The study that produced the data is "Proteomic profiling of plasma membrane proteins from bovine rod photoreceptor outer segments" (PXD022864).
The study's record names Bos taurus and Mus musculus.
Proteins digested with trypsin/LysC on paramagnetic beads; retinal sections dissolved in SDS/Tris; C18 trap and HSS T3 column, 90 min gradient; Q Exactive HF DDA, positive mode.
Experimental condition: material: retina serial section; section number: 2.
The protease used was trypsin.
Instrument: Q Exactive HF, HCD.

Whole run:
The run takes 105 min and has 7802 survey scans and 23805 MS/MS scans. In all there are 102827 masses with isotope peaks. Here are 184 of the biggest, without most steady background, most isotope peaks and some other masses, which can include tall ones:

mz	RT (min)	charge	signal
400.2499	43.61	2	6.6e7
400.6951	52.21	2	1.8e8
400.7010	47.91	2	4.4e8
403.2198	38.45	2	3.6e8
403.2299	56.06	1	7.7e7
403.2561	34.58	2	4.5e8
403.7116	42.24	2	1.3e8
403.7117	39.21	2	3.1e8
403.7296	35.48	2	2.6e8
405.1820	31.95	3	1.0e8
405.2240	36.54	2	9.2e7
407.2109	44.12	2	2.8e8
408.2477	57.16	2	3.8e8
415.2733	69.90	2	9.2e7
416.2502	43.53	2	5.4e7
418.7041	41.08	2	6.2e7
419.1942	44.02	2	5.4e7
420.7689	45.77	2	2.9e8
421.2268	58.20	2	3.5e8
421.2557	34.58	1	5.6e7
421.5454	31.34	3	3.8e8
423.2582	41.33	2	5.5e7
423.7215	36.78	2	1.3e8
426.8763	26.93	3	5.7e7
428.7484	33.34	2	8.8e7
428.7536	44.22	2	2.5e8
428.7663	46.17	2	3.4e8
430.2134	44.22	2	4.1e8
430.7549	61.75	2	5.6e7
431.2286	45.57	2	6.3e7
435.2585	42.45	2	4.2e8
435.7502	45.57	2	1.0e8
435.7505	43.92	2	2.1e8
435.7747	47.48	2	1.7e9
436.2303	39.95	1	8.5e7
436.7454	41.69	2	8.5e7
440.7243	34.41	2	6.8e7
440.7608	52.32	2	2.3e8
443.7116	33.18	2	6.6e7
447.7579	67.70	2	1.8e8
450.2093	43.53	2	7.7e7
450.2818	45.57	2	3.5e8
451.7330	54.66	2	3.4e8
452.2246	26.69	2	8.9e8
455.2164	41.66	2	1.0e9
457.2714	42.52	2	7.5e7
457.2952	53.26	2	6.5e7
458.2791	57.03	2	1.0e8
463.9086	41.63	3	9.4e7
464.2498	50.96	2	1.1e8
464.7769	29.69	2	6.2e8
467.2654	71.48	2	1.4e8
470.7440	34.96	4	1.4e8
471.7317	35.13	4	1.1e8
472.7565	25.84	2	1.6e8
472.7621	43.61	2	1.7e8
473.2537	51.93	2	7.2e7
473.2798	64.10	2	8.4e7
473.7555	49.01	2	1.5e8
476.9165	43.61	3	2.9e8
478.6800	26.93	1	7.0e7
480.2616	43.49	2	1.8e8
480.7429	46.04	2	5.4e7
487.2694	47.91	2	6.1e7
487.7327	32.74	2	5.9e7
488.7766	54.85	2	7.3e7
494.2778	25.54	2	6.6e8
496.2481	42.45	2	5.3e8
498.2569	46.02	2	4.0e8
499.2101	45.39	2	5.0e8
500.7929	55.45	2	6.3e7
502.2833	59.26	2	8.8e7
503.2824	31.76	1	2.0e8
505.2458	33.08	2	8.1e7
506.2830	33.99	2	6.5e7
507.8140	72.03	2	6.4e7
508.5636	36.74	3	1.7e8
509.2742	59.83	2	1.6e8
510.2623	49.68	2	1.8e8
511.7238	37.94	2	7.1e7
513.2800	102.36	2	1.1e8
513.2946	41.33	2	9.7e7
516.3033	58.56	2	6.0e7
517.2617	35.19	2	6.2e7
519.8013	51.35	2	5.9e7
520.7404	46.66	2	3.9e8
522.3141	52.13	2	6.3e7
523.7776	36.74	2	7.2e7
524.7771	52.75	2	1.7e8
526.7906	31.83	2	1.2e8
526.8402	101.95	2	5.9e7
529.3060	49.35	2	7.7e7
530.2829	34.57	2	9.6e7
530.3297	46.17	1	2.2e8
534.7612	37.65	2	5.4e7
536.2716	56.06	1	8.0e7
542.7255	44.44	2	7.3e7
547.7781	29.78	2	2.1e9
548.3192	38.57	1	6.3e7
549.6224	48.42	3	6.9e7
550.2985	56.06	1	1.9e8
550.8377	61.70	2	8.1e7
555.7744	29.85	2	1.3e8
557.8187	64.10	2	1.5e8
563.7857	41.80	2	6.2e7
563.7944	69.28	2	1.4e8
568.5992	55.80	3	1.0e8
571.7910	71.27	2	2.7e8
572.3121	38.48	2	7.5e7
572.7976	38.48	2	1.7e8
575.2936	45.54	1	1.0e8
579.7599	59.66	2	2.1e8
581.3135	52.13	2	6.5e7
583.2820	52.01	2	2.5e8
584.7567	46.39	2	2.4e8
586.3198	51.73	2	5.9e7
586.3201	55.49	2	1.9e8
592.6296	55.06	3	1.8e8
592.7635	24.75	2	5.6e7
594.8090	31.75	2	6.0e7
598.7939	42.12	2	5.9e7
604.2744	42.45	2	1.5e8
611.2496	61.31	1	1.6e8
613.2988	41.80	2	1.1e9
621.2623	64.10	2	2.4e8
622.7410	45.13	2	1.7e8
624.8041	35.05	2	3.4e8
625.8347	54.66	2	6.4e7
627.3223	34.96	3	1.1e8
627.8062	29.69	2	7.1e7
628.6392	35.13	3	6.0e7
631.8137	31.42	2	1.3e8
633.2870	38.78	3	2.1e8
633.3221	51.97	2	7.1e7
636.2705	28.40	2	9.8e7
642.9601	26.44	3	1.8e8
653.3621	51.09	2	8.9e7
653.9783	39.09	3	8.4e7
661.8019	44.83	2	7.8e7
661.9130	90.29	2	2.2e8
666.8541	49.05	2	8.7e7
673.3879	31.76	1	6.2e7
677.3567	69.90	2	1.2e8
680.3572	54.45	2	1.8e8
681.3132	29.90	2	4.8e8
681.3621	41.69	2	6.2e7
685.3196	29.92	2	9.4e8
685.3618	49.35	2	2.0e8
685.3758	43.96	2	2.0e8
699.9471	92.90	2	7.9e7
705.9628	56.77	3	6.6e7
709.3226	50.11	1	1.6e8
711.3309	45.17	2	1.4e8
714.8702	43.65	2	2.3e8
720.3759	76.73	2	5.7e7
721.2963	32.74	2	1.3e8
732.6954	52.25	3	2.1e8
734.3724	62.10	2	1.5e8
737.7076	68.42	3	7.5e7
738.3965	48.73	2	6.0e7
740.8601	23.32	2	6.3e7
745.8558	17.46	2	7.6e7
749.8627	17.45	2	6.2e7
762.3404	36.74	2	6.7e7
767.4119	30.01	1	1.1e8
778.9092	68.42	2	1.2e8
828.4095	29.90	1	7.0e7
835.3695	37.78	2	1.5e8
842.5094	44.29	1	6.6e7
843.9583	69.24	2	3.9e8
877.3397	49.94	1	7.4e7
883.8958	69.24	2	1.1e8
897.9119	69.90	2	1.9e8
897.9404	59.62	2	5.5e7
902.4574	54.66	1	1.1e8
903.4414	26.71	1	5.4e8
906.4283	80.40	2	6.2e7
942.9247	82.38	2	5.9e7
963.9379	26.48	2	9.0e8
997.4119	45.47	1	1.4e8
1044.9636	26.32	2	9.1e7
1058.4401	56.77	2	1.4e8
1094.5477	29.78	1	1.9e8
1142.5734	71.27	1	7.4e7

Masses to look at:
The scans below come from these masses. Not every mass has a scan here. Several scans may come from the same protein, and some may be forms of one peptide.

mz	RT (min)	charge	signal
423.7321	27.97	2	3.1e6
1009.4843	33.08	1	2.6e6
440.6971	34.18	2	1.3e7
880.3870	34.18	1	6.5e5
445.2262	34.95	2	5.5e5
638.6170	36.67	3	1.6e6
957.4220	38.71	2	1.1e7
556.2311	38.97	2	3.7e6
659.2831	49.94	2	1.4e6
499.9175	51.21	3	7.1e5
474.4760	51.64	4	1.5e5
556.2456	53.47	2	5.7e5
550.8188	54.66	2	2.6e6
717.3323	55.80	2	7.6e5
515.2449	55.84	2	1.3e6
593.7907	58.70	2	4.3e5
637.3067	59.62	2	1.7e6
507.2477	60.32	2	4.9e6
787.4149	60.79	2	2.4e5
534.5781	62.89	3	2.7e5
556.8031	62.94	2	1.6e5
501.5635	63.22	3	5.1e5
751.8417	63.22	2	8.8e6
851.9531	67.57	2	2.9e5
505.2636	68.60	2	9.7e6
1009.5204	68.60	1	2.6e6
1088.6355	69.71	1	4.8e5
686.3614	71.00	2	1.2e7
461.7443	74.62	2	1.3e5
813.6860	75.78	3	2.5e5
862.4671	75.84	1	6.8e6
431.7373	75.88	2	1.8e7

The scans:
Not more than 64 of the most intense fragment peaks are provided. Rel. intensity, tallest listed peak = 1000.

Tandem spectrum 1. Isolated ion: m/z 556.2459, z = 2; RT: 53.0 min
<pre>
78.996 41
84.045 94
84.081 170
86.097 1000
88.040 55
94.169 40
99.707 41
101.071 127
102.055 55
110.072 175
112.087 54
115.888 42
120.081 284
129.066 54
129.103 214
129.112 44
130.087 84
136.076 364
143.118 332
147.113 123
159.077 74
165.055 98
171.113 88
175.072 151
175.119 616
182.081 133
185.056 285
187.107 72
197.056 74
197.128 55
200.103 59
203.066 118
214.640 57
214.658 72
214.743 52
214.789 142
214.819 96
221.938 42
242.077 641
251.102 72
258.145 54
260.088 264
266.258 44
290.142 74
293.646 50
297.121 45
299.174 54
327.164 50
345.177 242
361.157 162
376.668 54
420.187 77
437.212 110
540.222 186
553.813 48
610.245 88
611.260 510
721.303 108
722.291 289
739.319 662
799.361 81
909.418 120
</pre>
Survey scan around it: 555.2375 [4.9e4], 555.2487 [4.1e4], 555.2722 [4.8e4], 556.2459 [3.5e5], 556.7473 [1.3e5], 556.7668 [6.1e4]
Explained peaks: 175.12 = y(1)+, 290.14 = y(2)+, 437.21 = y(3)+, 540.22 = y(4)+, 611.26 = y(5)+, 739.32 = y(6)+, 909.42 = y(8)+, 203.07 = b(2)+, 260.09 = b(3)+, 420.19 = y(3)-NH3+, 721.30 = y(6)-H2O+, 722.29 = y(6)-NH3+, 361.16 = y(6)-H2O++, 185.06 = b(2)-H2O+, 242.08 = b(3)-H2O+, 88.04 = a(1)+, 175.07 = a(2)+, 143.12 = internal GI-CO, 171.11 = internal GI, 200.10 = internal QA, 258.15 = internal SGI, 84.05 = immonium Q-NH3, 86.10 = immonium L/I, 101.07 = immonium Q, 112.09 = immonium R-NH3, 120.08 = immonium F, 129.11 = immonium R
Putative peptide: DSGIQACFDR
Chance of being right: 99%
Also possible: none
Protein: Guanine nucleotide-binding protein G(t) subunit alpha-1 (Gnat1, P20612)

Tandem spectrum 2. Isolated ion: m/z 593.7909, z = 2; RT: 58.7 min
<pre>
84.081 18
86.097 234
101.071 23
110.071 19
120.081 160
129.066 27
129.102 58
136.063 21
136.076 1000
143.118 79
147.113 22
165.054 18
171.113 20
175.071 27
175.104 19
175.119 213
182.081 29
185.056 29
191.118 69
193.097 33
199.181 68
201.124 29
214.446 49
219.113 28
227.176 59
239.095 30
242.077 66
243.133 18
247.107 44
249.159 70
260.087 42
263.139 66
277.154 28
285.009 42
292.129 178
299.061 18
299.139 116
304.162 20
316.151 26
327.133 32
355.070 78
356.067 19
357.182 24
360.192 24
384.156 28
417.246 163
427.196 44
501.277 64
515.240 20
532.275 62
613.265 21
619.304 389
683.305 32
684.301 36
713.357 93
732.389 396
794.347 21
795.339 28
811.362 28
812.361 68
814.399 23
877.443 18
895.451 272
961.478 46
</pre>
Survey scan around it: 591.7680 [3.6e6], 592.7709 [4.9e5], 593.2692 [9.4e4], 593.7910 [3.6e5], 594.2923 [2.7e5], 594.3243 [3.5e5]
Explained peaks: 175.12 = y(1)+, 304.16 = y(2)+, 417.25 = y(3)+, 532.28 = y(4)+, 619.30 = y(5)+, 732.39 = y(6)+, 895.45 = y(7)+, 129.07 = b(2)+, 292.13 = b(3)+, 877.44 = y(7)-H2O+, 101.07 = a(2)+, 201.12 = internal LS, 243.13 = internal LE, 249.16 = internal YL-CO, 277.15 = internal YL, 299.14 = internal YY-CO, 316.15 = internal LSD, 327.13 = internal YY, 384.16 = internal GYY, 86.10 = immonium L/I, 136.08 = immonium Y
Putative peptide: AGYYLSDLER
Chance of being right: 99%
Also possible: none
Protein: Guanine nucleotide-binding protein G(t) subunit alpha-1 (Gnat1, P20612)

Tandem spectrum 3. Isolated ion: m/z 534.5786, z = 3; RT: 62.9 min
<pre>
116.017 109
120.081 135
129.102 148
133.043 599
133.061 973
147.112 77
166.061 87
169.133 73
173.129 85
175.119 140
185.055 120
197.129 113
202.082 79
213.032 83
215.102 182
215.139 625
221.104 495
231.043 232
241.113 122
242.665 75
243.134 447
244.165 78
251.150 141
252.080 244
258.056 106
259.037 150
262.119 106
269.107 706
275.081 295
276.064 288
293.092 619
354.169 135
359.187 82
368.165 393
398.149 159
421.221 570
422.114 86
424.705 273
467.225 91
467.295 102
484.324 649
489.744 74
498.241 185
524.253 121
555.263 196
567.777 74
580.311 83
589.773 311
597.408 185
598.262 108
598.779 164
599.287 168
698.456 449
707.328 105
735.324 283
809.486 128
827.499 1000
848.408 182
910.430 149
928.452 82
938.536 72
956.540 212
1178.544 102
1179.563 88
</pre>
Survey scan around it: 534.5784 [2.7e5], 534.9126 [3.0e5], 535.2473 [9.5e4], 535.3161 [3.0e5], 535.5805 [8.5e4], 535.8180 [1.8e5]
Explained peaks: 133.06 = y(1)+, 293.09 = y(2)+, 269.11 = b(2)+, 398.15 = b(3)+, 598.26 = b(5)+, 735.32 = b(6)+, 368.17 = b(6)++, 848.41 = b(7)+, 424.71 = b(7)++, 498.24 = b(8)++, 555.26 = b(9)++, 598.78 = b(10)++, 275.08 = y(2)-H2O+, 276.06 = y(2)-NH3+, 1178.54 = b(10)-H2O+, 589.77 = b(10)-H2O++, 241.11 = a(2)+, 707.33 = a(6)+, 467.23 = internal HESL, 120.08 = immonium F, 133.04 = immonium C(cam)
Putative peptide: MHESLHLFNSIC[Carbamidomethyl]N
Chance of being right: 99%
Also possible: none
Protein: Guanine nucleotide-binding protein G(t) subunit alpha-1 (Gnat1, P20612) (or a close relative)

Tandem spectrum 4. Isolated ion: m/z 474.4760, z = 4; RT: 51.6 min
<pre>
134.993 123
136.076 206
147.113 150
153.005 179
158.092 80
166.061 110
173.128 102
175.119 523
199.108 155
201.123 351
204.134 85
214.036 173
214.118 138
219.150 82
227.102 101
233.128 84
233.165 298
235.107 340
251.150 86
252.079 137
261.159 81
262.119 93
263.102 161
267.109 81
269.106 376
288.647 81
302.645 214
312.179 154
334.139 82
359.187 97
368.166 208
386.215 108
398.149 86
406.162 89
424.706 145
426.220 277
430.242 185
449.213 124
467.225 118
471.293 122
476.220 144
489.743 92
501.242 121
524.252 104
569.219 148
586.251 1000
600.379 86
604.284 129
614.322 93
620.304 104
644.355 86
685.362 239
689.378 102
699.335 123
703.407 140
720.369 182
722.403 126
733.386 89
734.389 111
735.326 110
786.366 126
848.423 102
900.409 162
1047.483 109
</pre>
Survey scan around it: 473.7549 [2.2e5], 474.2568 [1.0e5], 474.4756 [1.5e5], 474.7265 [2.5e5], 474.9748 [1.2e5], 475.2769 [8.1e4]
Compared with scan 3, this peptide measures about 293.16 Da heavier. Recurring here: that scan's b(2)+, b(3)+, b(6)+, b(6)++ and b(7)++. Moved by the same mass: that scan's y(1)+ to 426.22 (y(3)+ here), y(2)+ to 586.25 (y(4)+ here).
Explained peaks: 175.12 = y(1)+, 312.18 = y(2)+, 426.22 = y(3)+, 586.25 = y(4)+, 699.34 = y(5)+, 786.37 = y(6)+, 900.41 = y(7)+, 1047.48 = y(8)+, 269.11 = b(2)+, 398.15 = b(3)+, 735.33 = b(6)+, 368.17 = b(6)++, 424.71 = b(7)++, 158.09 = y(1)-NH3+, 569.22 = y(4)-NH3+, 467.23 = internal HESL
Putative peptide: MHESLHLFNSIC[Carbamidomethyl]NHR
Chance of being right: 99%
Also possible: none
Protein: Guanine nucleotide-binding protein G(t) subunit alpha-1 (Gnat1, P20612)

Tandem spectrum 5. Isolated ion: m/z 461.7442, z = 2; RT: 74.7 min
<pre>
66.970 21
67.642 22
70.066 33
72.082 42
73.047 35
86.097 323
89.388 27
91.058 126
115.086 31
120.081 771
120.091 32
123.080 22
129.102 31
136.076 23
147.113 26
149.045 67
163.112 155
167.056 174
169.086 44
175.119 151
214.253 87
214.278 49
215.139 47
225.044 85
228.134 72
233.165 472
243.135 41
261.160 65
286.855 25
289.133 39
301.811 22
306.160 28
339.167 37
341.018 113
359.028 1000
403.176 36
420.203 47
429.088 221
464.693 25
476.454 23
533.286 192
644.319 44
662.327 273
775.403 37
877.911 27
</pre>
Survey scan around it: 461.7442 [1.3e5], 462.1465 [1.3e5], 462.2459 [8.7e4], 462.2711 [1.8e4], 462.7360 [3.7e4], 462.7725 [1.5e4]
Explained peaks: 175.12 = y(1)+, 306.16 = y(2)+, 420.20 = y(3)+, 533.29 = y(4)+, 662.33 = y(5)+, 261.16 = b(2)+, 289.13 = y(2)-NH3+, 403.18 = y(3)-NH3+, 644.32 = y(5)-H2O+, 233.17 = a(2)+, 215.14 = internal LE-CO, 228.13 = internal LN, 243.14 = internal LE, 86.10 = immonium L/I, 120.08 = immonium F
Putative peptide: FLELNMR
Chance of being right: 99%
Also possible: none
Protein: Guanine nucleotide-binding protein G(t) subunit alpha-1 (Gnat1, P20612)

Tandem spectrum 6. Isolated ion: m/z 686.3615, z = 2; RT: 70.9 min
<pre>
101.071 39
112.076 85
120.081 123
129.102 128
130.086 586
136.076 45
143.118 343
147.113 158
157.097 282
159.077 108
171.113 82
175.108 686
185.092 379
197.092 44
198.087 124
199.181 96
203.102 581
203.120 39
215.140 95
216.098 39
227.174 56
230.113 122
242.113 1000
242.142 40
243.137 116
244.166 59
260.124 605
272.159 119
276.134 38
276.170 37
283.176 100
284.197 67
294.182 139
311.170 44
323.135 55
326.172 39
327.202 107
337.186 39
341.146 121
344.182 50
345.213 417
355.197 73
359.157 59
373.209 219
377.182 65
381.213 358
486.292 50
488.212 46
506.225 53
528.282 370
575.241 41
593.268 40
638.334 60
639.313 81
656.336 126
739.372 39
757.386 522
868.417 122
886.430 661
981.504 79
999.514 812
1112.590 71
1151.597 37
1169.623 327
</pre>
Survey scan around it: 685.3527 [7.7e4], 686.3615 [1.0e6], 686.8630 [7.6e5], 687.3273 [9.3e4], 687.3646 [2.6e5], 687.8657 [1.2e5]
Explained peaks: 147.11 = y(1)+, 294.18 = y(2)+, 381.21 = y(3)+, 528.28 = y(4)+, 656.34 = y(5)+, 757.39 = y(6)+, 886.43 = y(7)+, 999.51 = y(8)+, 1112.59 = y(9)+, 1169.62 = y(10)+, 203.10 = b(2)+, 260.12 = b(3)+, 373.21 = b(4)+, 486.29 = b(5)+, 129.10 = y(1)-H2O+, 130.09 = y(1)-NH3+, 276.17 = y(2)-H2O+, 638.33 = y(5)-H2O+, 639.31 = y(5)-NH3+, 739.37 = y(6)-H2O+, 868.42 = y(7)-H2O+, 981.50 = y(8)-H2O+, 185.09 = b(2)-H2O+, 242.11 = b(3)-H2O+, 355.20 = b(4)-H2O+, 175.11 = a(2)+, 345.21 = a(4)+, 143.12 = internal GI-CO, 159.08 = internal TG, 171.11 = internal GI, 199.18 = internal II-CO, 227.17 = internal II, 230.11 = internal TQ, 272.16 = internal TGI, 276.13 = internal QF, 284.20 = internal GII, 326.17 = internal IET-H2O, 341.15 = internal ETQ-H2O, 344.18 = internal IET, 359.16 = internal ETQ, 377.18 = internal TQF, 506.23 = internal ETQF, 101.07 = immonium Q, 120.08 = immonium F
Putative peptide: TTGIIETQFSFK
Chance of being right: 99%
Also possible: none
Protein: Guanine nucleotide-binding protein G(t) subunit alpha-1 (Gnat1, P20612) (or a close relative)

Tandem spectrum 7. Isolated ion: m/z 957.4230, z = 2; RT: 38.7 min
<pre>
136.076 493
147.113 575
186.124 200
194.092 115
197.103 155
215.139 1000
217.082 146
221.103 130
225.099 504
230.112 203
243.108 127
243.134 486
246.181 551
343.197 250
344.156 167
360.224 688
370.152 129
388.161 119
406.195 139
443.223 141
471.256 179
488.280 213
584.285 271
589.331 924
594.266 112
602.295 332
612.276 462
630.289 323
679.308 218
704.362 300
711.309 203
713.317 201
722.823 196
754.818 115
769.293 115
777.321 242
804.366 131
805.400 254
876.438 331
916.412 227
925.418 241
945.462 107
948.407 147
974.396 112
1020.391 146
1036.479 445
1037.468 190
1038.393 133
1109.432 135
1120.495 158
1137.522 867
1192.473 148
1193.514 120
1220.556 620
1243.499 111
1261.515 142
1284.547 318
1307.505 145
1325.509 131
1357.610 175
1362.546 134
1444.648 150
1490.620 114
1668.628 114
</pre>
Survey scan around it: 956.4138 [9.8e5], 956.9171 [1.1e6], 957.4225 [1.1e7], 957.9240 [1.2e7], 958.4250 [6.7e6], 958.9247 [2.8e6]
Explained peaks: 147.11 = y(1)+, 246.18 = y(2)+, 360.22 = y(3)+, 488.28 = y(4)+, 589.33 = y(5)+, 704.36 = y(6)+, 805.40 = y(7)+, 876.44 = y(8)+, 1036.48 = y(9)+, 1137.52 = y(10)+, 1284.55 = y(11)+, 711.31 = y(12)++, 754.82 = y(13)++, 243.13 = b(2)+, 406.20 = b(3)+, 630.29 = b(5)+, 777.32 = b(6)+, 1038.39 = b(8)+, 1109.43 = b(9)+, 1325.51 = b(11)+, 343.20 = y(3)-NH3+, 471.26 = y(4)-NH3+, 1120.50 = y(10)-NH3+, 1220.56 = y(11)-CH4SO+, 1357.61 = y(12)-CH4SO+, 679.31 = y(12)-CH4SO++, 1444.65 = y(13)-CH4SO+, 1490.62 = y(13)-H2O+, 722.82 = y(13)-CH4SO++, 612.28 = b(5)-H2O+, 974.40 = b(8)-CH4SO+, 1020.39 = b(8)-H2O+, 1192.47 = b(10)-H2O+, 1261.52 = b(11)-CH4SO+, 1307.51 = b(11)-H2O+, 769.29 = b(13)-NH3++, 215.14 = a(2)+, 602.30 = a(5)+, 925.42 = p-CH4SO++, 948.41 = p-H2O++, 197.10 = internal SH-CO, 217.08 = internal TD, 225.10 = internal SH, 230.11 = internal TQ, 243.11 = internal QN, 344.16 = internal TQN, 370.15 = internal YSH-H2O, 388.16 = internal YSH, 443.22 = internal TQNV, 136.08 = immonium Y
Putative peptide: EIYSHM[Oxidation]TC[Carbamidomethyl]ATDTQNVK
Chance of being right: 99%
Also possible: none
Protein: Guanine nucleotide-binding protein G(t) subunit alpha-1 (Gnat1, P20612) (or a close relative)

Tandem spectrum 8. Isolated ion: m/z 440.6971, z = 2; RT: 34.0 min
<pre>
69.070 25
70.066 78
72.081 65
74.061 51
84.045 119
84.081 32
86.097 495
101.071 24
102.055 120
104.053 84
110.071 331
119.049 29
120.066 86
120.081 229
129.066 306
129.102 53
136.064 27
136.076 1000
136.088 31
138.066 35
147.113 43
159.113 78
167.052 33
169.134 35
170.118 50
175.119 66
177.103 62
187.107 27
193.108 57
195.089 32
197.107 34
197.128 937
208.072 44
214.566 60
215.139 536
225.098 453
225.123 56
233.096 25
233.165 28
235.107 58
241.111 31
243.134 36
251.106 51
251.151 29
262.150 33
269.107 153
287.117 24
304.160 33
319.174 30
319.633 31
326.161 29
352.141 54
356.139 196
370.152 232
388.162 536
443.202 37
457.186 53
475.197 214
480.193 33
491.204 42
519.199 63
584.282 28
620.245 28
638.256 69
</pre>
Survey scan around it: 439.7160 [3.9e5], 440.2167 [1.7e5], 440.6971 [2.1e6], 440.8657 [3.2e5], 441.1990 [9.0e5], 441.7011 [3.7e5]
Explained peaks: 120.07 = y(1)+, 251.11 = y(2)+, 388.16 = y(3)+, 475.20 = y(4)+, 638.26 = y(5)+, 319.63 = y(5)++, 243.13 = b(2)+, 233.10 = y(2)-H2O+, 370.15 = y(3)-H2O+, 457.19 = y(4)-H2O+, 620.25 = y(5)-H2O+, 225.12 = b(2)-H2O+, 102.06 = a(1)+, 215.14 = a(2)+, 225.10 = internal SH, 241.11 = internal HM-CO, 269.11 = internal HM, 356.14 = internal SHM, 519.20 = internal YSHM, 74.06 = immonium T, 84.05 = immonium E-H2O, 86.10 = immonium L/I, 104.05 = immonium M, 110.07 = immonium H, 136.08 = immonium Y
Putative peptide: EIYSHMT
Chance of being right: 95%
Also possible: none
Protein: Guanine nucleotide-binding protein G(t) subunit alpha-1 (Gnat1, P20612) (or a close relative)

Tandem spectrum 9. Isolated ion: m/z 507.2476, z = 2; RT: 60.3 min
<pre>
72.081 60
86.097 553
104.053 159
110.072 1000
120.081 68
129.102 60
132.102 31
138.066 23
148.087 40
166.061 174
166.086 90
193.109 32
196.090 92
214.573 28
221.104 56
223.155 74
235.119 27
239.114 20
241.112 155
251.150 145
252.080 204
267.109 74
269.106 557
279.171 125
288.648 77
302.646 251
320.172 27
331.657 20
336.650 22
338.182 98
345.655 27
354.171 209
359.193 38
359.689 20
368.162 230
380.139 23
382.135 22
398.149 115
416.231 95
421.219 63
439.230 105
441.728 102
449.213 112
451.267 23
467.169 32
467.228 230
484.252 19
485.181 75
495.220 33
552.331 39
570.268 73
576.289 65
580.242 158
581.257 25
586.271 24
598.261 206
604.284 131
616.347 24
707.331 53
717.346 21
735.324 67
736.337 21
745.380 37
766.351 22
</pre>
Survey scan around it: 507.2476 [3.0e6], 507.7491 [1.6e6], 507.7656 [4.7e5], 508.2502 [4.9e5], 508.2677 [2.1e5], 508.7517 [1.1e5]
Compared with scan 3, the neutral mass is about 588.23 Da lighter. Recurring here: scan 3's b(2)+, b(3)+, b(5)+, b(6)+ and b(6)++.
Explained peaks: 166.09 = y(1)+, 279.17 = y(2)+, 416.23 = y(3)+, 616.35 = y(5)+, 745.38 = y(6)+, 441.73 = y(7)++, 269.11 = b(2)+, 398.15 = b(3)+, 485.18 = b(4)+, 598.26 = b(5)+, 735.32 = b(6)+, 368.16 = b(6)++, 380.14 = b(3)-H2O+, 467.17 = b(4)-H2O+, 241.11 = a(2)+, 570.27 = a(5)+, 707.33 = a(6)+, 223.16 = internal LH-CO, 239.11 = internal HE-CO, 251.15 = internal LH, 267.11 = internal HE, 320.17 = internal SLH-H2O, 338.18 = internal SLH, 451.27 = internal SLHL, 467.23 = internal HESL, 86.10 = immonium L/I, 104.05 = immonium M, 110.07 = immonium H, 120.08 = immonium F
Putative peptide: MHESLHLF
Chance of being right: 99%
Also possible: none
Protein: Guanine nucleotide-binding protein G(t) subunit alpha-1 (Gnat1, P20612) (or a close relative)

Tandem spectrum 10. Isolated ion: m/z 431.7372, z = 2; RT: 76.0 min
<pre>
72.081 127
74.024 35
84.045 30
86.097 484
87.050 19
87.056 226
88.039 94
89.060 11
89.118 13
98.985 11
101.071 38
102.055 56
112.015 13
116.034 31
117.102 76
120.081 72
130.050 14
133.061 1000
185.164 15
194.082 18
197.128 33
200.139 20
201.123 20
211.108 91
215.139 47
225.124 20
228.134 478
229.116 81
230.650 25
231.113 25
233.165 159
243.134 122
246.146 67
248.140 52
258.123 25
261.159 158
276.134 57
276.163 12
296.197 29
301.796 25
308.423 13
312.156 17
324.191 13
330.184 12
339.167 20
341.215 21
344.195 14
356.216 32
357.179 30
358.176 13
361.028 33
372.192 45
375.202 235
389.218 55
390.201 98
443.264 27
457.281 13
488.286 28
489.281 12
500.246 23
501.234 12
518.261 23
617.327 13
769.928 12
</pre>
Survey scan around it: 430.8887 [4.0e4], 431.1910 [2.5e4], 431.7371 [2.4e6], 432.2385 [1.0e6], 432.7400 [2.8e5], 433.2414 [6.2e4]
Explained peaks: 133.06 = y(1)+, 246.15 = y(2)+, 228.13 = b(2)+, 375.20 = b(3)+, 488.29 = b(4)+, 617.33 = b(5)+, 116.03 = y(1)-NH3+, 229.12 = y(2)-NH3+, 357.18 = y(3)-H2O+, 211.11 = b(2)-NH3+, 358.18 = b(3)-NH3+, 200.14 = a(2)+, 215.14 = internal LE-CO, 225.12 = internal LE-H2O, 233.17 = internal FL-CO, 243.13 = internal LE, 248.14 = internal QF-CO, 261.16 = internal FL, 276.13 = internal QF, 356.22 = internal LEL, 372.19 = internal FLE-H2O, 389.22 = internal QFL, 390.20 = internal FLE, 518.26 = internal QFLE, 72.08 = immonium V, 84.05 = immonium E-H2O, 86.10 = immonium L/I, 87.06 = immonium N, 101.07 = immonium Q, 102.06 = immonium E, 120.08 = immonium F
Putative peptide: VQFLELN
Chance of being right: 95%
Also possible: none
Protein: Guanine nucleotide-binding protein G(t) subunit alpha-1 (Gnat1, P20612) (or a close relative)

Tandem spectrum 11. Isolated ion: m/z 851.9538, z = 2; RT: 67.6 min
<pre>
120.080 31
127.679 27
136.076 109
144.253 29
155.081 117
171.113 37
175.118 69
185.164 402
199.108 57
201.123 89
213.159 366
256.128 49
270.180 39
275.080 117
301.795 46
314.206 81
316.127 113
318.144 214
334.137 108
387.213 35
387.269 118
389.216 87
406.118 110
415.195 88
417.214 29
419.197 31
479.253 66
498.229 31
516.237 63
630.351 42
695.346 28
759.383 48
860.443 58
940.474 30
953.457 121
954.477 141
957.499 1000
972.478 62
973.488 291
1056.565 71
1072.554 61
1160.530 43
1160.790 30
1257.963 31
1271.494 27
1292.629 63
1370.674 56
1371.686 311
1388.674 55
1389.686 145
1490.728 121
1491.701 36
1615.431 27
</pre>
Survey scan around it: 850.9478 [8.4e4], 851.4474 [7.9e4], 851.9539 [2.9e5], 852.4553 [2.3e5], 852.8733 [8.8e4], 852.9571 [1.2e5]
Explained peaks: 175.12 = y(1)+, 387.27 = y(3)+, 630.35 = y(5)+, 759.38 = y(6)+, 860.44 = y(7)+, 957.50 = y(8)+, 479.25 = y(8)++, 1056.57 = y(9)+, 1389.69 = y(12)+, 695.35 = y(12)++, 1490.73 = y(13)+, 213.16 = b(2)+, 314.21 = b(3)+, 940.47 = y(8)-NH3+, 1371.69 = y(12)-H2O+, 185.16 = a(2)+, 171.11 = internal PT-CO, 199.11 = internal PT, 201.12 = internal VT, 334.14 = internal P[Oxidation]GY, 417.21 = internal GYVP, 136.08 = immonium Y
Putative peptide: LVTP[Oxidation]GYVPTEQDVLR
Chance of being right: 65%
Also possible: anything else (prob. 35%)
Protein: Guanine nucleotide-binding protein G(t) subunit alpha-1 (Gnat1, P20612), if the peptide is right

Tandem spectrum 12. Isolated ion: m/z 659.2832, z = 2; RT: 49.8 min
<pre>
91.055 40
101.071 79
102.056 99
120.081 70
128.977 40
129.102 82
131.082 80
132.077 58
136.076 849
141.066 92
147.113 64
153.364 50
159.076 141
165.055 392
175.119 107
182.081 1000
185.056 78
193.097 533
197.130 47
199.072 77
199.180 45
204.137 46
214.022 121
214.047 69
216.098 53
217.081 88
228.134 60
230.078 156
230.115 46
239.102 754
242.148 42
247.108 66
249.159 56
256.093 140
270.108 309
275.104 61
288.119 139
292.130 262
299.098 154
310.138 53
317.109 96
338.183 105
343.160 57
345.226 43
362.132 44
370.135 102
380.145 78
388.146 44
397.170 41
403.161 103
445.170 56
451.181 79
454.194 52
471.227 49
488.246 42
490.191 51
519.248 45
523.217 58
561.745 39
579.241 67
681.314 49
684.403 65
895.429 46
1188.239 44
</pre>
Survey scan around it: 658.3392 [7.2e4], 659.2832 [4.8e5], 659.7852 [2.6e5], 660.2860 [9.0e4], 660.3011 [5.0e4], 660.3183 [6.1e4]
Explained peaks: 182.08 = y(1)+, 239.10 = y(2)+, 310.14 = y(3)+, 397.17 = y(4)+, 159.08 = b(2)+, 288.12 = b(3)+, 451.18 = b(4)+, 579.24 = b(5)+, 292.13 = y(3)-H2O+, 141.07 = b(2)-H2O+, 270.11 = b(3)-H2O+, 131.08 = a(2)+, 199.07 = internal SE-H2O, 216.10 = internal SAG, 217.08 = internal SE, 228.13 = internal LN, 230.08 = internal ND, 242.15 = internal QL, 299.10 = internal NDS-H2O, 317.11 = internal NDS, 343.16 = internal LND, 362.13 = internal SEY-H2O, 380.15 = internal SEY, 388.15 = internal NDSA, 101.07 = immonium Q, 102.06 = immonium E, 136.08 = immonium Y
Putative peptide: ASEYQLNDSAGY
Chance of being right: 99%
Also possible: none
Protein: Guanine nucleotide-binding protein G(t) subunit alpha-1 (Gnat1, P20612)

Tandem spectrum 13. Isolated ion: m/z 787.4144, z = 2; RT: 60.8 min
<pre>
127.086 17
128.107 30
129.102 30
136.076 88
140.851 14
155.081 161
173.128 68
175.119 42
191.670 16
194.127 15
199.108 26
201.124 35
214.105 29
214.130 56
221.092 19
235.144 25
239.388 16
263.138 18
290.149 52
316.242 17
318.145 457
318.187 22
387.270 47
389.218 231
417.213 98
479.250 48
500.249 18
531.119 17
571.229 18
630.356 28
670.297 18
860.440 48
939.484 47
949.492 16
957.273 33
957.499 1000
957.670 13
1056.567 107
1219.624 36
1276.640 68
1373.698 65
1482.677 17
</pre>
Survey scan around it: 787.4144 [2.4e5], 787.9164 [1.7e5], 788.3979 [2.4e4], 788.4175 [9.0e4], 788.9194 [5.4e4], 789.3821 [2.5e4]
Explained peaks: 175.12 = y(1)+, 387.27 = y(3)+, 630.36 = y(5)+, 860.44 = y(7)+, 957.50 = y(8)+, 479.25 = y(8)++, 1056.57 = y(9)+, 1219.62 = y(10)+, 1276.64 = y(11)+, 1373.70 = y(12)+, 201.12 = b(2)+, 939.48 = y(8)-H2O+, 500.25 = b(5)-H2O+, 173.13 = a(2)+, 127.09 = internal PG-CO, 155.08 = internal PG, 199.11 = internal TP, 221.09 = internal GY, 235.14 = internal YV-CO, 263.14 = internal YV, 318.15 = internal PGY, 417.21 = internal PGYV, 136.08 = immonium Y
Putative peptide: VTPGYVPTEQDVLR
Chance of being right: 99%
Also possible: none
Protein: Guanine nucleotide-binding protein G(t) subunit alpha-1 (Gnat1, P20612)

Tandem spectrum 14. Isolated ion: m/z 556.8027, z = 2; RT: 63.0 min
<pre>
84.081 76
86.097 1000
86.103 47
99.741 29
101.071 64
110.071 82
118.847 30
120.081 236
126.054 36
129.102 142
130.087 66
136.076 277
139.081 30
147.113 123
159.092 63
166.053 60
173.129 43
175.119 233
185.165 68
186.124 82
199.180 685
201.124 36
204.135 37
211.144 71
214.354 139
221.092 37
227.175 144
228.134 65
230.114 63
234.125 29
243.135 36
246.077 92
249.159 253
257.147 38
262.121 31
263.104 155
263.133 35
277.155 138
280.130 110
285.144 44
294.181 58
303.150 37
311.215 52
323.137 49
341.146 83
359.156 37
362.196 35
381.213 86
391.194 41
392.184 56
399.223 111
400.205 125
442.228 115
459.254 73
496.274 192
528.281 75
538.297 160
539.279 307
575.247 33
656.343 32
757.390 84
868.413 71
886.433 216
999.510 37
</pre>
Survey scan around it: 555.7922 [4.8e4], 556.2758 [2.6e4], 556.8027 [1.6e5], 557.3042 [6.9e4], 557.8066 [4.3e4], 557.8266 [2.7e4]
Compared with scan 6, the neutral mass is about 259.12 Da lighter. Recurring here: scan 6's y(1)+, y(2)+, y(3)+, y(4)+, y(5)+, y(6)+, y(7)+ and y(8)+. Shifted by that mass: scan 6's b(5)+ to 227.18 (b(2)+ here).
Explained peaks: 147.11 = y(1)+, 294.18 = y(2)+, 381.21 = y(3)+, 528.28 = y(4)+, 656.34 = y(5)+, 757.39 = y(6)+, 886.43 = y(7)+, 999.51 = y(8)+, 227.18 = b(2)+, 129.10 = y(1)-H2O+, 130.09 = y(1)-NH3+, 277.16 = y(2)-NH3+, 868.41 = y(7)-H2O+, 199.18 = a(2)+, 230.11 = internal TQ, 243.14 = internal IE, 341.15 = internal ETQ-H2O, 359.16 = internal ETQ, 84.08 = immonium K-NH3, 86.10 = immonium L/I, 101.07 = immonium Q, 120.08 = immonium F
Putative peptide: IIETQFSFK
Chance of being right: 99%
Also possible: none
Protein: Guanine nucleotide-binding protein G(t) subunit alpha-1 (Gnat1, P20612) (or a close relative)

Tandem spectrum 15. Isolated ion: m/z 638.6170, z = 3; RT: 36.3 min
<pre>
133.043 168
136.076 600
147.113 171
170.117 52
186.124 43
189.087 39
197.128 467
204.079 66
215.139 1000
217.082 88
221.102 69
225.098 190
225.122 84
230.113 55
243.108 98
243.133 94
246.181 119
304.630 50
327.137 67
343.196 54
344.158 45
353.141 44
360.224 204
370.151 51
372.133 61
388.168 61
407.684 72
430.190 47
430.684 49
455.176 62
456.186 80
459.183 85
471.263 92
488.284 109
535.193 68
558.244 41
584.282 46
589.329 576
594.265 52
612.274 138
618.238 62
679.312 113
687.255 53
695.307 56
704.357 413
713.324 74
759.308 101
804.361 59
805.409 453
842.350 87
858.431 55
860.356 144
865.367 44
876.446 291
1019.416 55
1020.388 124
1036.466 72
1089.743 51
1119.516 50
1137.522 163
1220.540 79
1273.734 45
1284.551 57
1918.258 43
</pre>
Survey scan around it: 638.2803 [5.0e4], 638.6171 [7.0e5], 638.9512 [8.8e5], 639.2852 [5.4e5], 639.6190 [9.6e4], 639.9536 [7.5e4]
Same neutral mass as scan 7, at another charge, but 2 min earlier. Recurring here: that scan's y(4)+, y(5)+, y(6)+, y(7)+, y(8)+, y(9)+, y(10)+ and y(11)+.
Explained peaks: 147.11 = y(1)+, 246.18 = y(2)+, 360.22 = y(3)+, 488.28 = y(4)+, 589.33 = y(5)+, 704.36 = y(6)+, 805.41 = y(7)+, 876.45 = y(8)+, 1036.47 = y(9)+, 1137.52 = y(10)+, 1284.55 = y(11)+, 243.13 = b(2)+, 343.20 = y(3)-NH3+, 471.26 = y(4)-NH3+, 858.43 = y(8)-H2O+, 1119.52 = y(10)-H2O+, 225.12 = b(2)-H2O+, 612.27 = b(5)-H2O+, 713.32 = b(6)-CH4SO+, 759.31 = b(6)-H2O+, 860.36 = b(7)-H2O+, 430.68 = b(7)-H2O++, 1020.39 = b(8)-H2O+, 215.14 = a(2)+, 189.09 = internal TD-CO, 217.08 = internal TD, 225.10 = internal SH, 230.11 = internal TQ, 243.11 = internal QN, 344.16 = internal TQN, 372.13 = internal SHM[Oxidation], 459.18 = internal DTQN, 535.19 = internal YSHM[Oxidation], 133.04 = immonium C(cam), 136.08 = immonium Y
Putative peptide: EIYSHM[Oxidation]TC[Carbamidomethyl]ATDTQNVK
Chance of being right: 99%
Also possible: none
Protein: Guanine nucleotide-binding protein G(t) subunit alpha-1 (Gnat1, P20612) (or a close relative)

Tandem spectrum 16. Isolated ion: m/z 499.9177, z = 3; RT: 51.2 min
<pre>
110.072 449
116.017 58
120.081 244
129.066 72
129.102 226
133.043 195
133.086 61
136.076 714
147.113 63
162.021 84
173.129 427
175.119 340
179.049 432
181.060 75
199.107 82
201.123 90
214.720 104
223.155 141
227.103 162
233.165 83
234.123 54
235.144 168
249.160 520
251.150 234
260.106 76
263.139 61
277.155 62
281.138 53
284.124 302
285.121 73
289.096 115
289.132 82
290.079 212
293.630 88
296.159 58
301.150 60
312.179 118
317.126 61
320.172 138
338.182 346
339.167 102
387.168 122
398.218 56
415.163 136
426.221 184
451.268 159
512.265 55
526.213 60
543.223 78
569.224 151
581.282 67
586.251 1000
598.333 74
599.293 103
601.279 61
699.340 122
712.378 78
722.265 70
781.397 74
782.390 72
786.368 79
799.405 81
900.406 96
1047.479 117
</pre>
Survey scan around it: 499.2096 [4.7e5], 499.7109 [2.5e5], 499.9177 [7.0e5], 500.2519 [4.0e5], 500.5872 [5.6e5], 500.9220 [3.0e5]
Compared with scan 4, the neutral mass is about 397.14 Da lighter. Recurring here: scan 4's y(1)+, y(2)+, y(3)+, y(4)+, y(5)+, y(6)+, y(7)+ and y(8)+. Moved by the same mass: scan 4's b(6)+ to 338.18 (b(3)+ here).
Explained peaks: 175.12 = y(1)+, 312.18 = y(2)+, 426.22 = y(3)+, 586.25 = y(4)+, 293.63 = y(4)++, 699.34 = y(5)+, 786.37 = y(6)+, 900.41 = y(7)+, 1047.48 = y(8)+, 201.12 = b(2)+, 338.18 = b(3)+, 451.27 = b(4)+, 598.33 = b(5)+, 712.38 = b(6)+, 799.41 = b(7)+, 569.22 = y(4)-NH3+, 285.12 = y(4)-NH3++, 320.17 = b(3)-H2O+, 781.40 = b(7)-H2O+, 782.39 = b(7)-NH3+, 173.13 = a(2)+, 223.16 = internal LH-CO, 251.15 = internal LH, 398.22 = internal HLF, 512.27 = internal HLFN, 110.07 = immonium H, 120.08 = immonium F, 133.04 = immonium C(cam)
Putative peptide: SLHLFNSIC[Carbamidomethyl]NHR
Chance of being right: 99%
Also possible: none
Protein: Guanine nucleotide-binding protein G(t) subunit alpha-1 (Gnat1, P20612)

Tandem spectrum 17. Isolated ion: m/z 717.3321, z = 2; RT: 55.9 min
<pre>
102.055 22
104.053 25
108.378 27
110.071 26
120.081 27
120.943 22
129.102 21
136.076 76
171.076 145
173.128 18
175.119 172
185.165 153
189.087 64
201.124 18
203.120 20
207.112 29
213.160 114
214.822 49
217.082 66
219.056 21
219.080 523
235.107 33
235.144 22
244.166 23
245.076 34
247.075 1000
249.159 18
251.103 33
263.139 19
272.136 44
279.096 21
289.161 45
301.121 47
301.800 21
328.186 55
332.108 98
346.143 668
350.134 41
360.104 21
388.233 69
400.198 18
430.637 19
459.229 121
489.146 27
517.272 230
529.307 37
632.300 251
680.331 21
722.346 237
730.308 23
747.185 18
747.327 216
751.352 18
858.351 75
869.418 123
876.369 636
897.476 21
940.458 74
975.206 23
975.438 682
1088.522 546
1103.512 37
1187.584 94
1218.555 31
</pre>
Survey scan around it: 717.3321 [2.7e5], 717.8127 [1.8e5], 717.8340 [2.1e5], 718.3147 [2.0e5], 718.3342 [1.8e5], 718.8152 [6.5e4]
Explained peaks: 175.12 = y(1)+, 289.16 = y(2)+, 388.23 = y(3)+, 517.27 = y(4)+, 632.30 = y(5)+, 747.33 = y(6)+, 876.37 = y(7)+, 975.44 = y(8)+, 1088.52 = y(9)+, 1187.58 = y(10)+, 247.08 = b(2)+, 346.14 = b(3)+, 459.23 = b(4)+, 272.14 = y(2)-NH3+, 858.35 = y(7)-H2O+, 219.08 = a(2)+, 185.17 = internal VL-CO, 213.16 = internal VL, 217.08 = internal ED-CO, 245.08 = internal ED, 360.10 = internal EDD, 489.15 = internal EDDE, 102.06 = immonium E, 104.05 = immonium M
Putative peptide: DMVLVEDDEVNR
Chance of being right: 99%
Also possible: none
Protein: Guanine nucleotide-binding protein G(t) subunit alpha-1 (Gnat1, P20612) (or a close relative)

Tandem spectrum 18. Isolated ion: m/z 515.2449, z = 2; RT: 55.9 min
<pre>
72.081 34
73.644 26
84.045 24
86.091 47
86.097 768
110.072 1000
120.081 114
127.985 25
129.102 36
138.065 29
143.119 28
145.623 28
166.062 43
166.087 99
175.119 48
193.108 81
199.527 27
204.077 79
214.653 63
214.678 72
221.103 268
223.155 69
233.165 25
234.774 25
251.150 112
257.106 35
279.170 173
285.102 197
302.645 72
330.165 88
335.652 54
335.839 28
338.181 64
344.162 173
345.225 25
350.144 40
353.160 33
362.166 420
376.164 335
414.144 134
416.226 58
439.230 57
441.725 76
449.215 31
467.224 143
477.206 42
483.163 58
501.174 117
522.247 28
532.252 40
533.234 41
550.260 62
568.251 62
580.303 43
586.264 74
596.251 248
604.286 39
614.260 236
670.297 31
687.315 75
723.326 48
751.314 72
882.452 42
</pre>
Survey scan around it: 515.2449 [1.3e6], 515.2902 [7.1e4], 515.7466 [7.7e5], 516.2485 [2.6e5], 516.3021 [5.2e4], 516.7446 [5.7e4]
Against scan 9, this peptide measures about 15.99 Da heavier. Shared peaks include that scan's y(1)+, y(2)+, y(3)+ and y(7)++. Moved by the same mass: scan 9's b(2)+ to 285.10, b(3)+ to 414.14, b(4)+ to 501.17, b(5)+ to 614.26, b(6)+ to 751.31.
Explained peaks: 166.09 = y(1)+, 279.17 = y(2)+, 416.23 = y(3)+, 882.45 = y(7)+, 441.73 = y(7)++, 285.10 = b(2)+, 414.14 = b(3)+, 501.17 = b(4)+, 614.26 = b(5)+, 751.31 = b(6)+, 376.16 = b(6)++, 221.10 = b(2)-CH4SO+, 350.14 = b(3)-CH4SO+, 483.16 = b(4)-H2O+, 550.26 = b(5)-CH4SO+, 596.25 = b(5)-H2O+, 257.11 = a(2)+, 586.26 = a(5)+, 723.33 = a(6)+, 223.16 = internal LH-CO, 251.15 = internal LH, 330.17 = internal ESL, 338.18 = internal SLH, 467.22 = internal HESL, 84.05 = immonium E-H2O, 86.10 = immonium L/I, 110.07 = immonium H, 120.08 = immonium F
Putative peptide: M[Oxidation]HESLHLF
Chance of being right: 99%
Also possible: none
Protein: Guanine nucleotide-binding protein G(t) subunit alpha-1 (Gnat1, P20612) (or a close relative)

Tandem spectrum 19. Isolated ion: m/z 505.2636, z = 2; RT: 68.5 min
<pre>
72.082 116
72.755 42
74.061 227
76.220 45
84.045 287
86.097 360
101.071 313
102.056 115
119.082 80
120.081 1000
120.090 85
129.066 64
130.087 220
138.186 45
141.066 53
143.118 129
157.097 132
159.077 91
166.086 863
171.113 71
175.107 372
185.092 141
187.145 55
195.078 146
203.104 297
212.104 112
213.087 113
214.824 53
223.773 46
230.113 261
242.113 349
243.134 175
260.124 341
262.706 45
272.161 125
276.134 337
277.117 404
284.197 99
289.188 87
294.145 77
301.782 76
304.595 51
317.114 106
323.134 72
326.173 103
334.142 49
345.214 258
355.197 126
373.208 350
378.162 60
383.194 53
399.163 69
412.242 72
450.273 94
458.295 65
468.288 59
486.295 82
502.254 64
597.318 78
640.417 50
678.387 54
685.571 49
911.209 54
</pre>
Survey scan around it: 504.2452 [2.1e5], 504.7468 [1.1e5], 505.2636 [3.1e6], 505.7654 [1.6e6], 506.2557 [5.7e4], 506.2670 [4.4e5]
Relative to scan 6, the neutral mass is about 362.20 Da lighter. The peaks in common include scan 6's b(2)+, b(3)+, b(4)+ and b(5)+. Moved by the same mass: that scan's y(4)+ to 166.09 (y(1)+ here), y(5)+ to 294.15 (y(2)+ here).
Explained peaks: 166.09 = y(1)+, 294.15 = y(2)+, 203.10 = b(2)+, 260.12 = b(3)+, 373.21 = b(4)+, 486.30 = b(5)+, 276.13 = y(2)-H2O+, 277.12 = y(2)-NH3+, 378.16 = y(3)-NH3+, 185.09 = b(2)-H2O+, 242.11 = b(3)-H2O+, 355.20 = b(4)-H2O+, 74.06 = a(1)+, 175.11 = a(2)+, 345.21 = a(4)+, 458.30 = a(5)+, 141.07 = internal TG-H2O, 143.12 = internal GI-CO, 159.08 = internal TG, 171.11 = internal GI, 212.10 = internal TQ-H2O, 230.11 = internal TQ, 243.13 = internal IE, 272.16 = internal TGI, 284.20 = internal GII, 84.05 = immonium E-H2O, 86.10 = immonium L/I, 101.07 = immonium Q, 102.06 = immonium E, 120.08 = immonium F
Putative peptide: TTGIIETQF
Chance of being right: 99%
Also possible: none
Protein: Guanine nucleotide-binding protein G(t) subunit alpha-1 (Gnat1, P20612) (or a close relative)

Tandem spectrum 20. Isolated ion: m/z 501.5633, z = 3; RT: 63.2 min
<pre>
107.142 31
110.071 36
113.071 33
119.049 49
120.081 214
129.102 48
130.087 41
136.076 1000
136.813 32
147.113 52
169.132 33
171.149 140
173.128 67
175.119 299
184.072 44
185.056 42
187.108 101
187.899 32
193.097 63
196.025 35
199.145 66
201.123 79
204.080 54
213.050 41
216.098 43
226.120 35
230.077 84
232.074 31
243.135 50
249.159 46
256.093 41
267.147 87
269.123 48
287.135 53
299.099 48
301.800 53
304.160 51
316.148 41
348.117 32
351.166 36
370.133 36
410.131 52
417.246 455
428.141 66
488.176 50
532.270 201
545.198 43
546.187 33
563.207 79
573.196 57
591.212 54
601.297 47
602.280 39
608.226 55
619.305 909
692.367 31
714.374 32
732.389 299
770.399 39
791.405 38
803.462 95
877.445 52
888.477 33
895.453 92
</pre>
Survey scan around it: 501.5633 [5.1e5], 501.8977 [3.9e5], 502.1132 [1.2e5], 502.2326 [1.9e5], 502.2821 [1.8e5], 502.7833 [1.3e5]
Relative to scan 2, this peptide measures about 316.10 Da heavier. The peaks in common include that scan's y(1)+, y(2)+, y(3)+, y(4)+, y(5)+, y(6)+ and y(7)+. Moved by the same mass: scan 2's b(3)+ to 608.23 (b(6)+ here).
Explained peaks: 175.12 = y(1)+, 304.16 = y(2)+, 417.25 = y(3)+, 532.27 = y(4)+, 619.31 = y(5)+, 732.39 = y(6)+, 895.45 = y(7)+, 230.08 = b(2)+, 608.23 = b(6)+, 287.14 = y(2)-NH3+, 601.30 = y(5)-H2O+, 602.28 = y(5)-NH3+, 714.37 = y(6)-H2O+, 877.45 = y(7)-H2O+, 213.05 = b(2)-NH3+, 299.10 = b(3)-H2O+, 370.13 = b(4)-H2O+, 428.14 = b(5)-NH3+, 591.21 = b(6)-NH3+, 173.13 = internal LS-CO, 201.12 = internal LS, 216.10 = internal SAG, 243.14 = internal LE, 316.15 = internal LSD, 136.08 = immonium Y
Putative peptide: NDSAGYYLSDLER
Chance of being right: 99%
Also possible: none
Protein: Guanine nucleotide-binding protein G(t) subunit alpha-1 (Gnat1, P20612)

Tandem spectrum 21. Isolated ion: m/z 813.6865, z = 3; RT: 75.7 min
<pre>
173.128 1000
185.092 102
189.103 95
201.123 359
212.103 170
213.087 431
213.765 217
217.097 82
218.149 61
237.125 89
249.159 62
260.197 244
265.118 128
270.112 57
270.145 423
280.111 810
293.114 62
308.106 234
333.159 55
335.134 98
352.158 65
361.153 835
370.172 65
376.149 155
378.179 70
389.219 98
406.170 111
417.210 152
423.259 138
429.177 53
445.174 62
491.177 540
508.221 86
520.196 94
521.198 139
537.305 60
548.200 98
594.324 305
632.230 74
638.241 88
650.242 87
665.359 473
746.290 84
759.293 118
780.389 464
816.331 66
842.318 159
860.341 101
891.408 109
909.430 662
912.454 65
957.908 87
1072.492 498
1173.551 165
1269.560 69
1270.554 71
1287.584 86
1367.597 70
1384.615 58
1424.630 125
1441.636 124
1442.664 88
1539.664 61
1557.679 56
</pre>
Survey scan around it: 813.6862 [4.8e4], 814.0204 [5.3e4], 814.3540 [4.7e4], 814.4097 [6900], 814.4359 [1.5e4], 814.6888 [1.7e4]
Explained peaks: 260.20 = y(2)+, 423.26 = y(3)+, 537.31 = y(4)+, 594.32 = y(5)+, 665.36 = y(6)+, 780.39 = y(7)+, 909.43 = y(8)+, 1072.49 = y(9)+, 1287.58 = y(11)+, 201.12 = b(2)+, 361.15 = b(3)+, 508.22 = b(4)+, 1269.56 = y(11)-H2O+, 1270.55 = y(11)-NH3+, 1367.60 = y(12)-NH3+, 1424.63 = y(13)-NH3+, 1539.66 = y(14)-NH3+, 957.91 = y(17)-NH3++, 173.13 = a(2)+, 333.16 = a(3)+, 185.09 = internal PD-CO, 212.10 = internal PN, 213.09 = internal PD, 237.13 = internal TY-CO, 265.12 = internal TY, 280.11 = internal C[Carbamidomethyl]F-CO, 293.11 = internal YE, 308.11 = internal C[Carbamidomethyl]F, 335.13 = internal GNY, 370.17 = internal GPNT, 376.15 = internal PDY, 406.17 = internal AGNY, 491.18 = internal PDYD, 548.20 = internal PDYDG
Putative peptide: SIC[Carbamidomethyl]FPDYDGPNTYEDAGNYIK
Chance of being right: 99%
Also possible: none
Protein: Guanine nucleotide-binding protein G(t) subunit alpha-1 (Gnat1, P20612)

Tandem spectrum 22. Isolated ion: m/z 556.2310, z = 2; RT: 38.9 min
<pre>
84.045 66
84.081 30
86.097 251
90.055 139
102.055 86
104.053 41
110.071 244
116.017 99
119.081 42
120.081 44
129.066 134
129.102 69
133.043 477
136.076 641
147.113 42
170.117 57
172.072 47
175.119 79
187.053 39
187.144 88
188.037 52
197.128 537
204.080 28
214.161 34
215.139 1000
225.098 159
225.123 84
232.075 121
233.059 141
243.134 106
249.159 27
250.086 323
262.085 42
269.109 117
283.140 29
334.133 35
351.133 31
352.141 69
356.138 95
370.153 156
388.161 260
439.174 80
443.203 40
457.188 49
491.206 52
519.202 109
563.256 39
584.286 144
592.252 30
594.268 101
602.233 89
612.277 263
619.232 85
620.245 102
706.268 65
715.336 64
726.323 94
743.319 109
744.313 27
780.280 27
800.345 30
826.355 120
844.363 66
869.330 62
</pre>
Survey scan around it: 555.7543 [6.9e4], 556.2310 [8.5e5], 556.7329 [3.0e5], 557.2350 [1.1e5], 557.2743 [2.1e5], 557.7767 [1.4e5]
Against scan 8, this peptide measures about 231.07 Da heavier. Shared peaks include scan 8's b(2)+. Shifted by that mass: scan 8's y(1)+ to 351.13 (y(3)+ here), y(3)+ to 619.23 (y(5)+ here), y(4)+ to 706.27 (y(6)+ here), y(5)+ to 869.33 (y(7)+ here).
Explained peaks: 90.06 = y(1)+, 250.09 = y(2)+, 351.13 = y(3)+, 619.23 = y(5)+, 706.27 = y(6)+, 869.33 = y(7)+, 243.13 = b(2)+, 232.08 = y(2)-H2O+, 225.12 = b(2)-H2O+, 612.28 = b(5)-H2O+, 743.32 = b(6)-H2O+, 844.36 = b(7)-H2O+, 102.06 = a(1)+, 215.14 = a(2)+, 225.10 = internal SH, 262.09 = internal TC[Carbamidomethyl], 269.11 = internal HM, 352.14 = internal HMT-H2O, 356.14 = internal SHM, 370.15 = internal HMT, 388.16 = internal YSH, 457.19 = internal SHMT, 519.20 = internal YSHM, 84.05 = immonium E-H2O, 86.10 = immonium L/I, 104.05 = immonium M, 110.07 = immonium H, 133.04 = immonium C(cam), 136.08 = immonium Y
Putative peptide: EIYSHMTC[Carbamidomethyl]A
Chance of being right: 99%
Also possible: none
Protein: Guanine nucleotide-binding protein G(t) subunit alpha-1 (Gnat1, P20612) (or a close relative)

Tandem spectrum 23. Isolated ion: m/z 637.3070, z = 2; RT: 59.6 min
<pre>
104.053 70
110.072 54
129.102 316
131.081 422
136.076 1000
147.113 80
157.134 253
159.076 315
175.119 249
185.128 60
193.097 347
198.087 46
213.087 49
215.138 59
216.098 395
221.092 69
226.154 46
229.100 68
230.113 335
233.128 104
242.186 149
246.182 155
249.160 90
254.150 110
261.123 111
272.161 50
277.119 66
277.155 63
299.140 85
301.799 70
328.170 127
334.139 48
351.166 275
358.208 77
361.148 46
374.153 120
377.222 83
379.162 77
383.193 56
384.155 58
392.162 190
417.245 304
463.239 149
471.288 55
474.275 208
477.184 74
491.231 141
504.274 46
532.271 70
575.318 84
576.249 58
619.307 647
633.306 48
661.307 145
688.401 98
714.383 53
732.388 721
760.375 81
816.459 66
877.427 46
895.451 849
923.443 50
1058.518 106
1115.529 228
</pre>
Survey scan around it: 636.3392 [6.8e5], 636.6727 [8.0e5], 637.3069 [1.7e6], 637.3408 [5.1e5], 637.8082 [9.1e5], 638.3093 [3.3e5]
Relative to scan 2, the neutral mass is about 87.03 Da heavier. The peaks in common include scan 2's y(1)+, y(3)+, y(4)+, y(5)+, y(6)+ and y(7)+. Shifted by that mass: that scan's b(2)+ to 216.10 (b(3)+ here), b(3)+ to 379.16 (b(4)+ here).
Explained peaks: 175.12 = y(1)+, 417.25 = y(3)+, 532.27 = y(4)+, 619.31 = y(5)+, 732.39 = y(6)+, 895.45 = y(7)+, 1058.52 = y(8)+, 1115.53 = y(9)+, 159.08 = b(2)+, 216.10 = b(3)+, 379.16 = b(4)+, 714.38 = y(6)-H2O+, 198.09 = b(3)-H2O+, 361.15 = b(4)-H2O+, 131.08 = a(2)+, 351.17 = a(4)+, 193.10 = internal GY-CO, 221.09 = internal GY, 249.16 = internal YL-CO, 277.16 = internal YL, 384.16 = internal GYY, 136.08 = immonium Y
Putative peptide: SAGYYLSDLER
Chance of being right: 99%
Also possible: none
Protein: Guanine nucleotide-binding protein G(t) subunit alpha-1 (Gnat1, P20612)

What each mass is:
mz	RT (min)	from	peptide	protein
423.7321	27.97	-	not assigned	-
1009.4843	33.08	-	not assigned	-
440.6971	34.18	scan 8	EIYSHMT	Gnat1 (or a close relative)
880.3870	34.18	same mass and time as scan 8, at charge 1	EIYSHMT	Gnat1 (or a close relative)
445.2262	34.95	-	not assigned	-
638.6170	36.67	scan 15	EIYSHM[Oxidation]TC[Carbamidomethyl]ATDTQNVK	Gnat1 (or a close relative)
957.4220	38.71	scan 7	EIYSHM[Oxidation]TC[Carbamidomethyl]ATDTQNVK	Gnat1 (or a close relative)
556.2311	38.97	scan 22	EIYSHMTC[Carbamidomethyl]A	Gnat1 (or a close relative)
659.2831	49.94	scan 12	ASEYQLNDSAGY	Gnat1
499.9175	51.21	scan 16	SLHLFNSIC[Carbamidomethyl]NHR	Gnat1
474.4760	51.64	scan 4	MHESLHLFNSIC[Carbamidomethyl]NHR	Gnat1
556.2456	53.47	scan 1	DSGIQACFDR	Gnat1
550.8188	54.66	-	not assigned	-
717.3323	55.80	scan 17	DMVLVEDDEVNR	Gnat1 (or a close relative)
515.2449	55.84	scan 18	M[Oxidation]HESLHLF	Gnat1 (or a close relative)
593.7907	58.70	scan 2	AGYYLSDLER	Gnat1
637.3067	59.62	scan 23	SAGYYLSDLER	Gnat1
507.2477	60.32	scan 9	MHESLHLF	Gnat1 (or a close relative)
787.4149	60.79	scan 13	VTPGYVPTEQDVLR	Gnat1
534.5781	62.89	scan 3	MHESLHLFNSIC[Carbamidomethyl]N	Gnat1 (or a close relative)
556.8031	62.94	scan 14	IIETQFSFK	Gnat1 (or a close relative)
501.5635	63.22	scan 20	NDSAGYYLSDLER	Gnat1
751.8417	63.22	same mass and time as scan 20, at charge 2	NDSAGYYLSDLER	Gnat1
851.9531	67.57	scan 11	LVTP[Oxidation]GYVPTEQDVLR (uncertain)	Gnat1, if the peptide is right
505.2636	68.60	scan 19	TTGIIETQF	Gnat1 (or a close relative)
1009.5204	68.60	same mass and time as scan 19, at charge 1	TTGIIETQF	Gnat1 (or a close relative)
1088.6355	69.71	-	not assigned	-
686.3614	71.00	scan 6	TTGIIETQFSFK	Gnat1 (or a close relative)
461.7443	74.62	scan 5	FLELNMR	Gnat1
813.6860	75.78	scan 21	SIC[Carbamidomethyl]FPDYDGPNTYEDAGNYIK	Gnat1
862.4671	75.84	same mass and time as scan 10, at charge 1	VQFLELN	Gnat1 (or a close relative)
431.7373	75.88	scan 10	VQFLELN	Gnat1 (or a close relative)

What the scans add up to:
- Scans 1, 2, 3, 4, 5, 6, 7, 8, 9, 10, 12, 13, 14, 15, 16, 17, 18, 19, 20, 21, 22 and 23: 20 peptides of Guanine nucleotide-binding protein G(t) subunit alpha-1 (Gnat1, P20612). These scans cover residues 129-157, 159-172, 177-188, 227-253, 280-309 and 314-329 of its 350 residues. 10 of the peptides could also come from a close relative. Scan 11 may belong here too.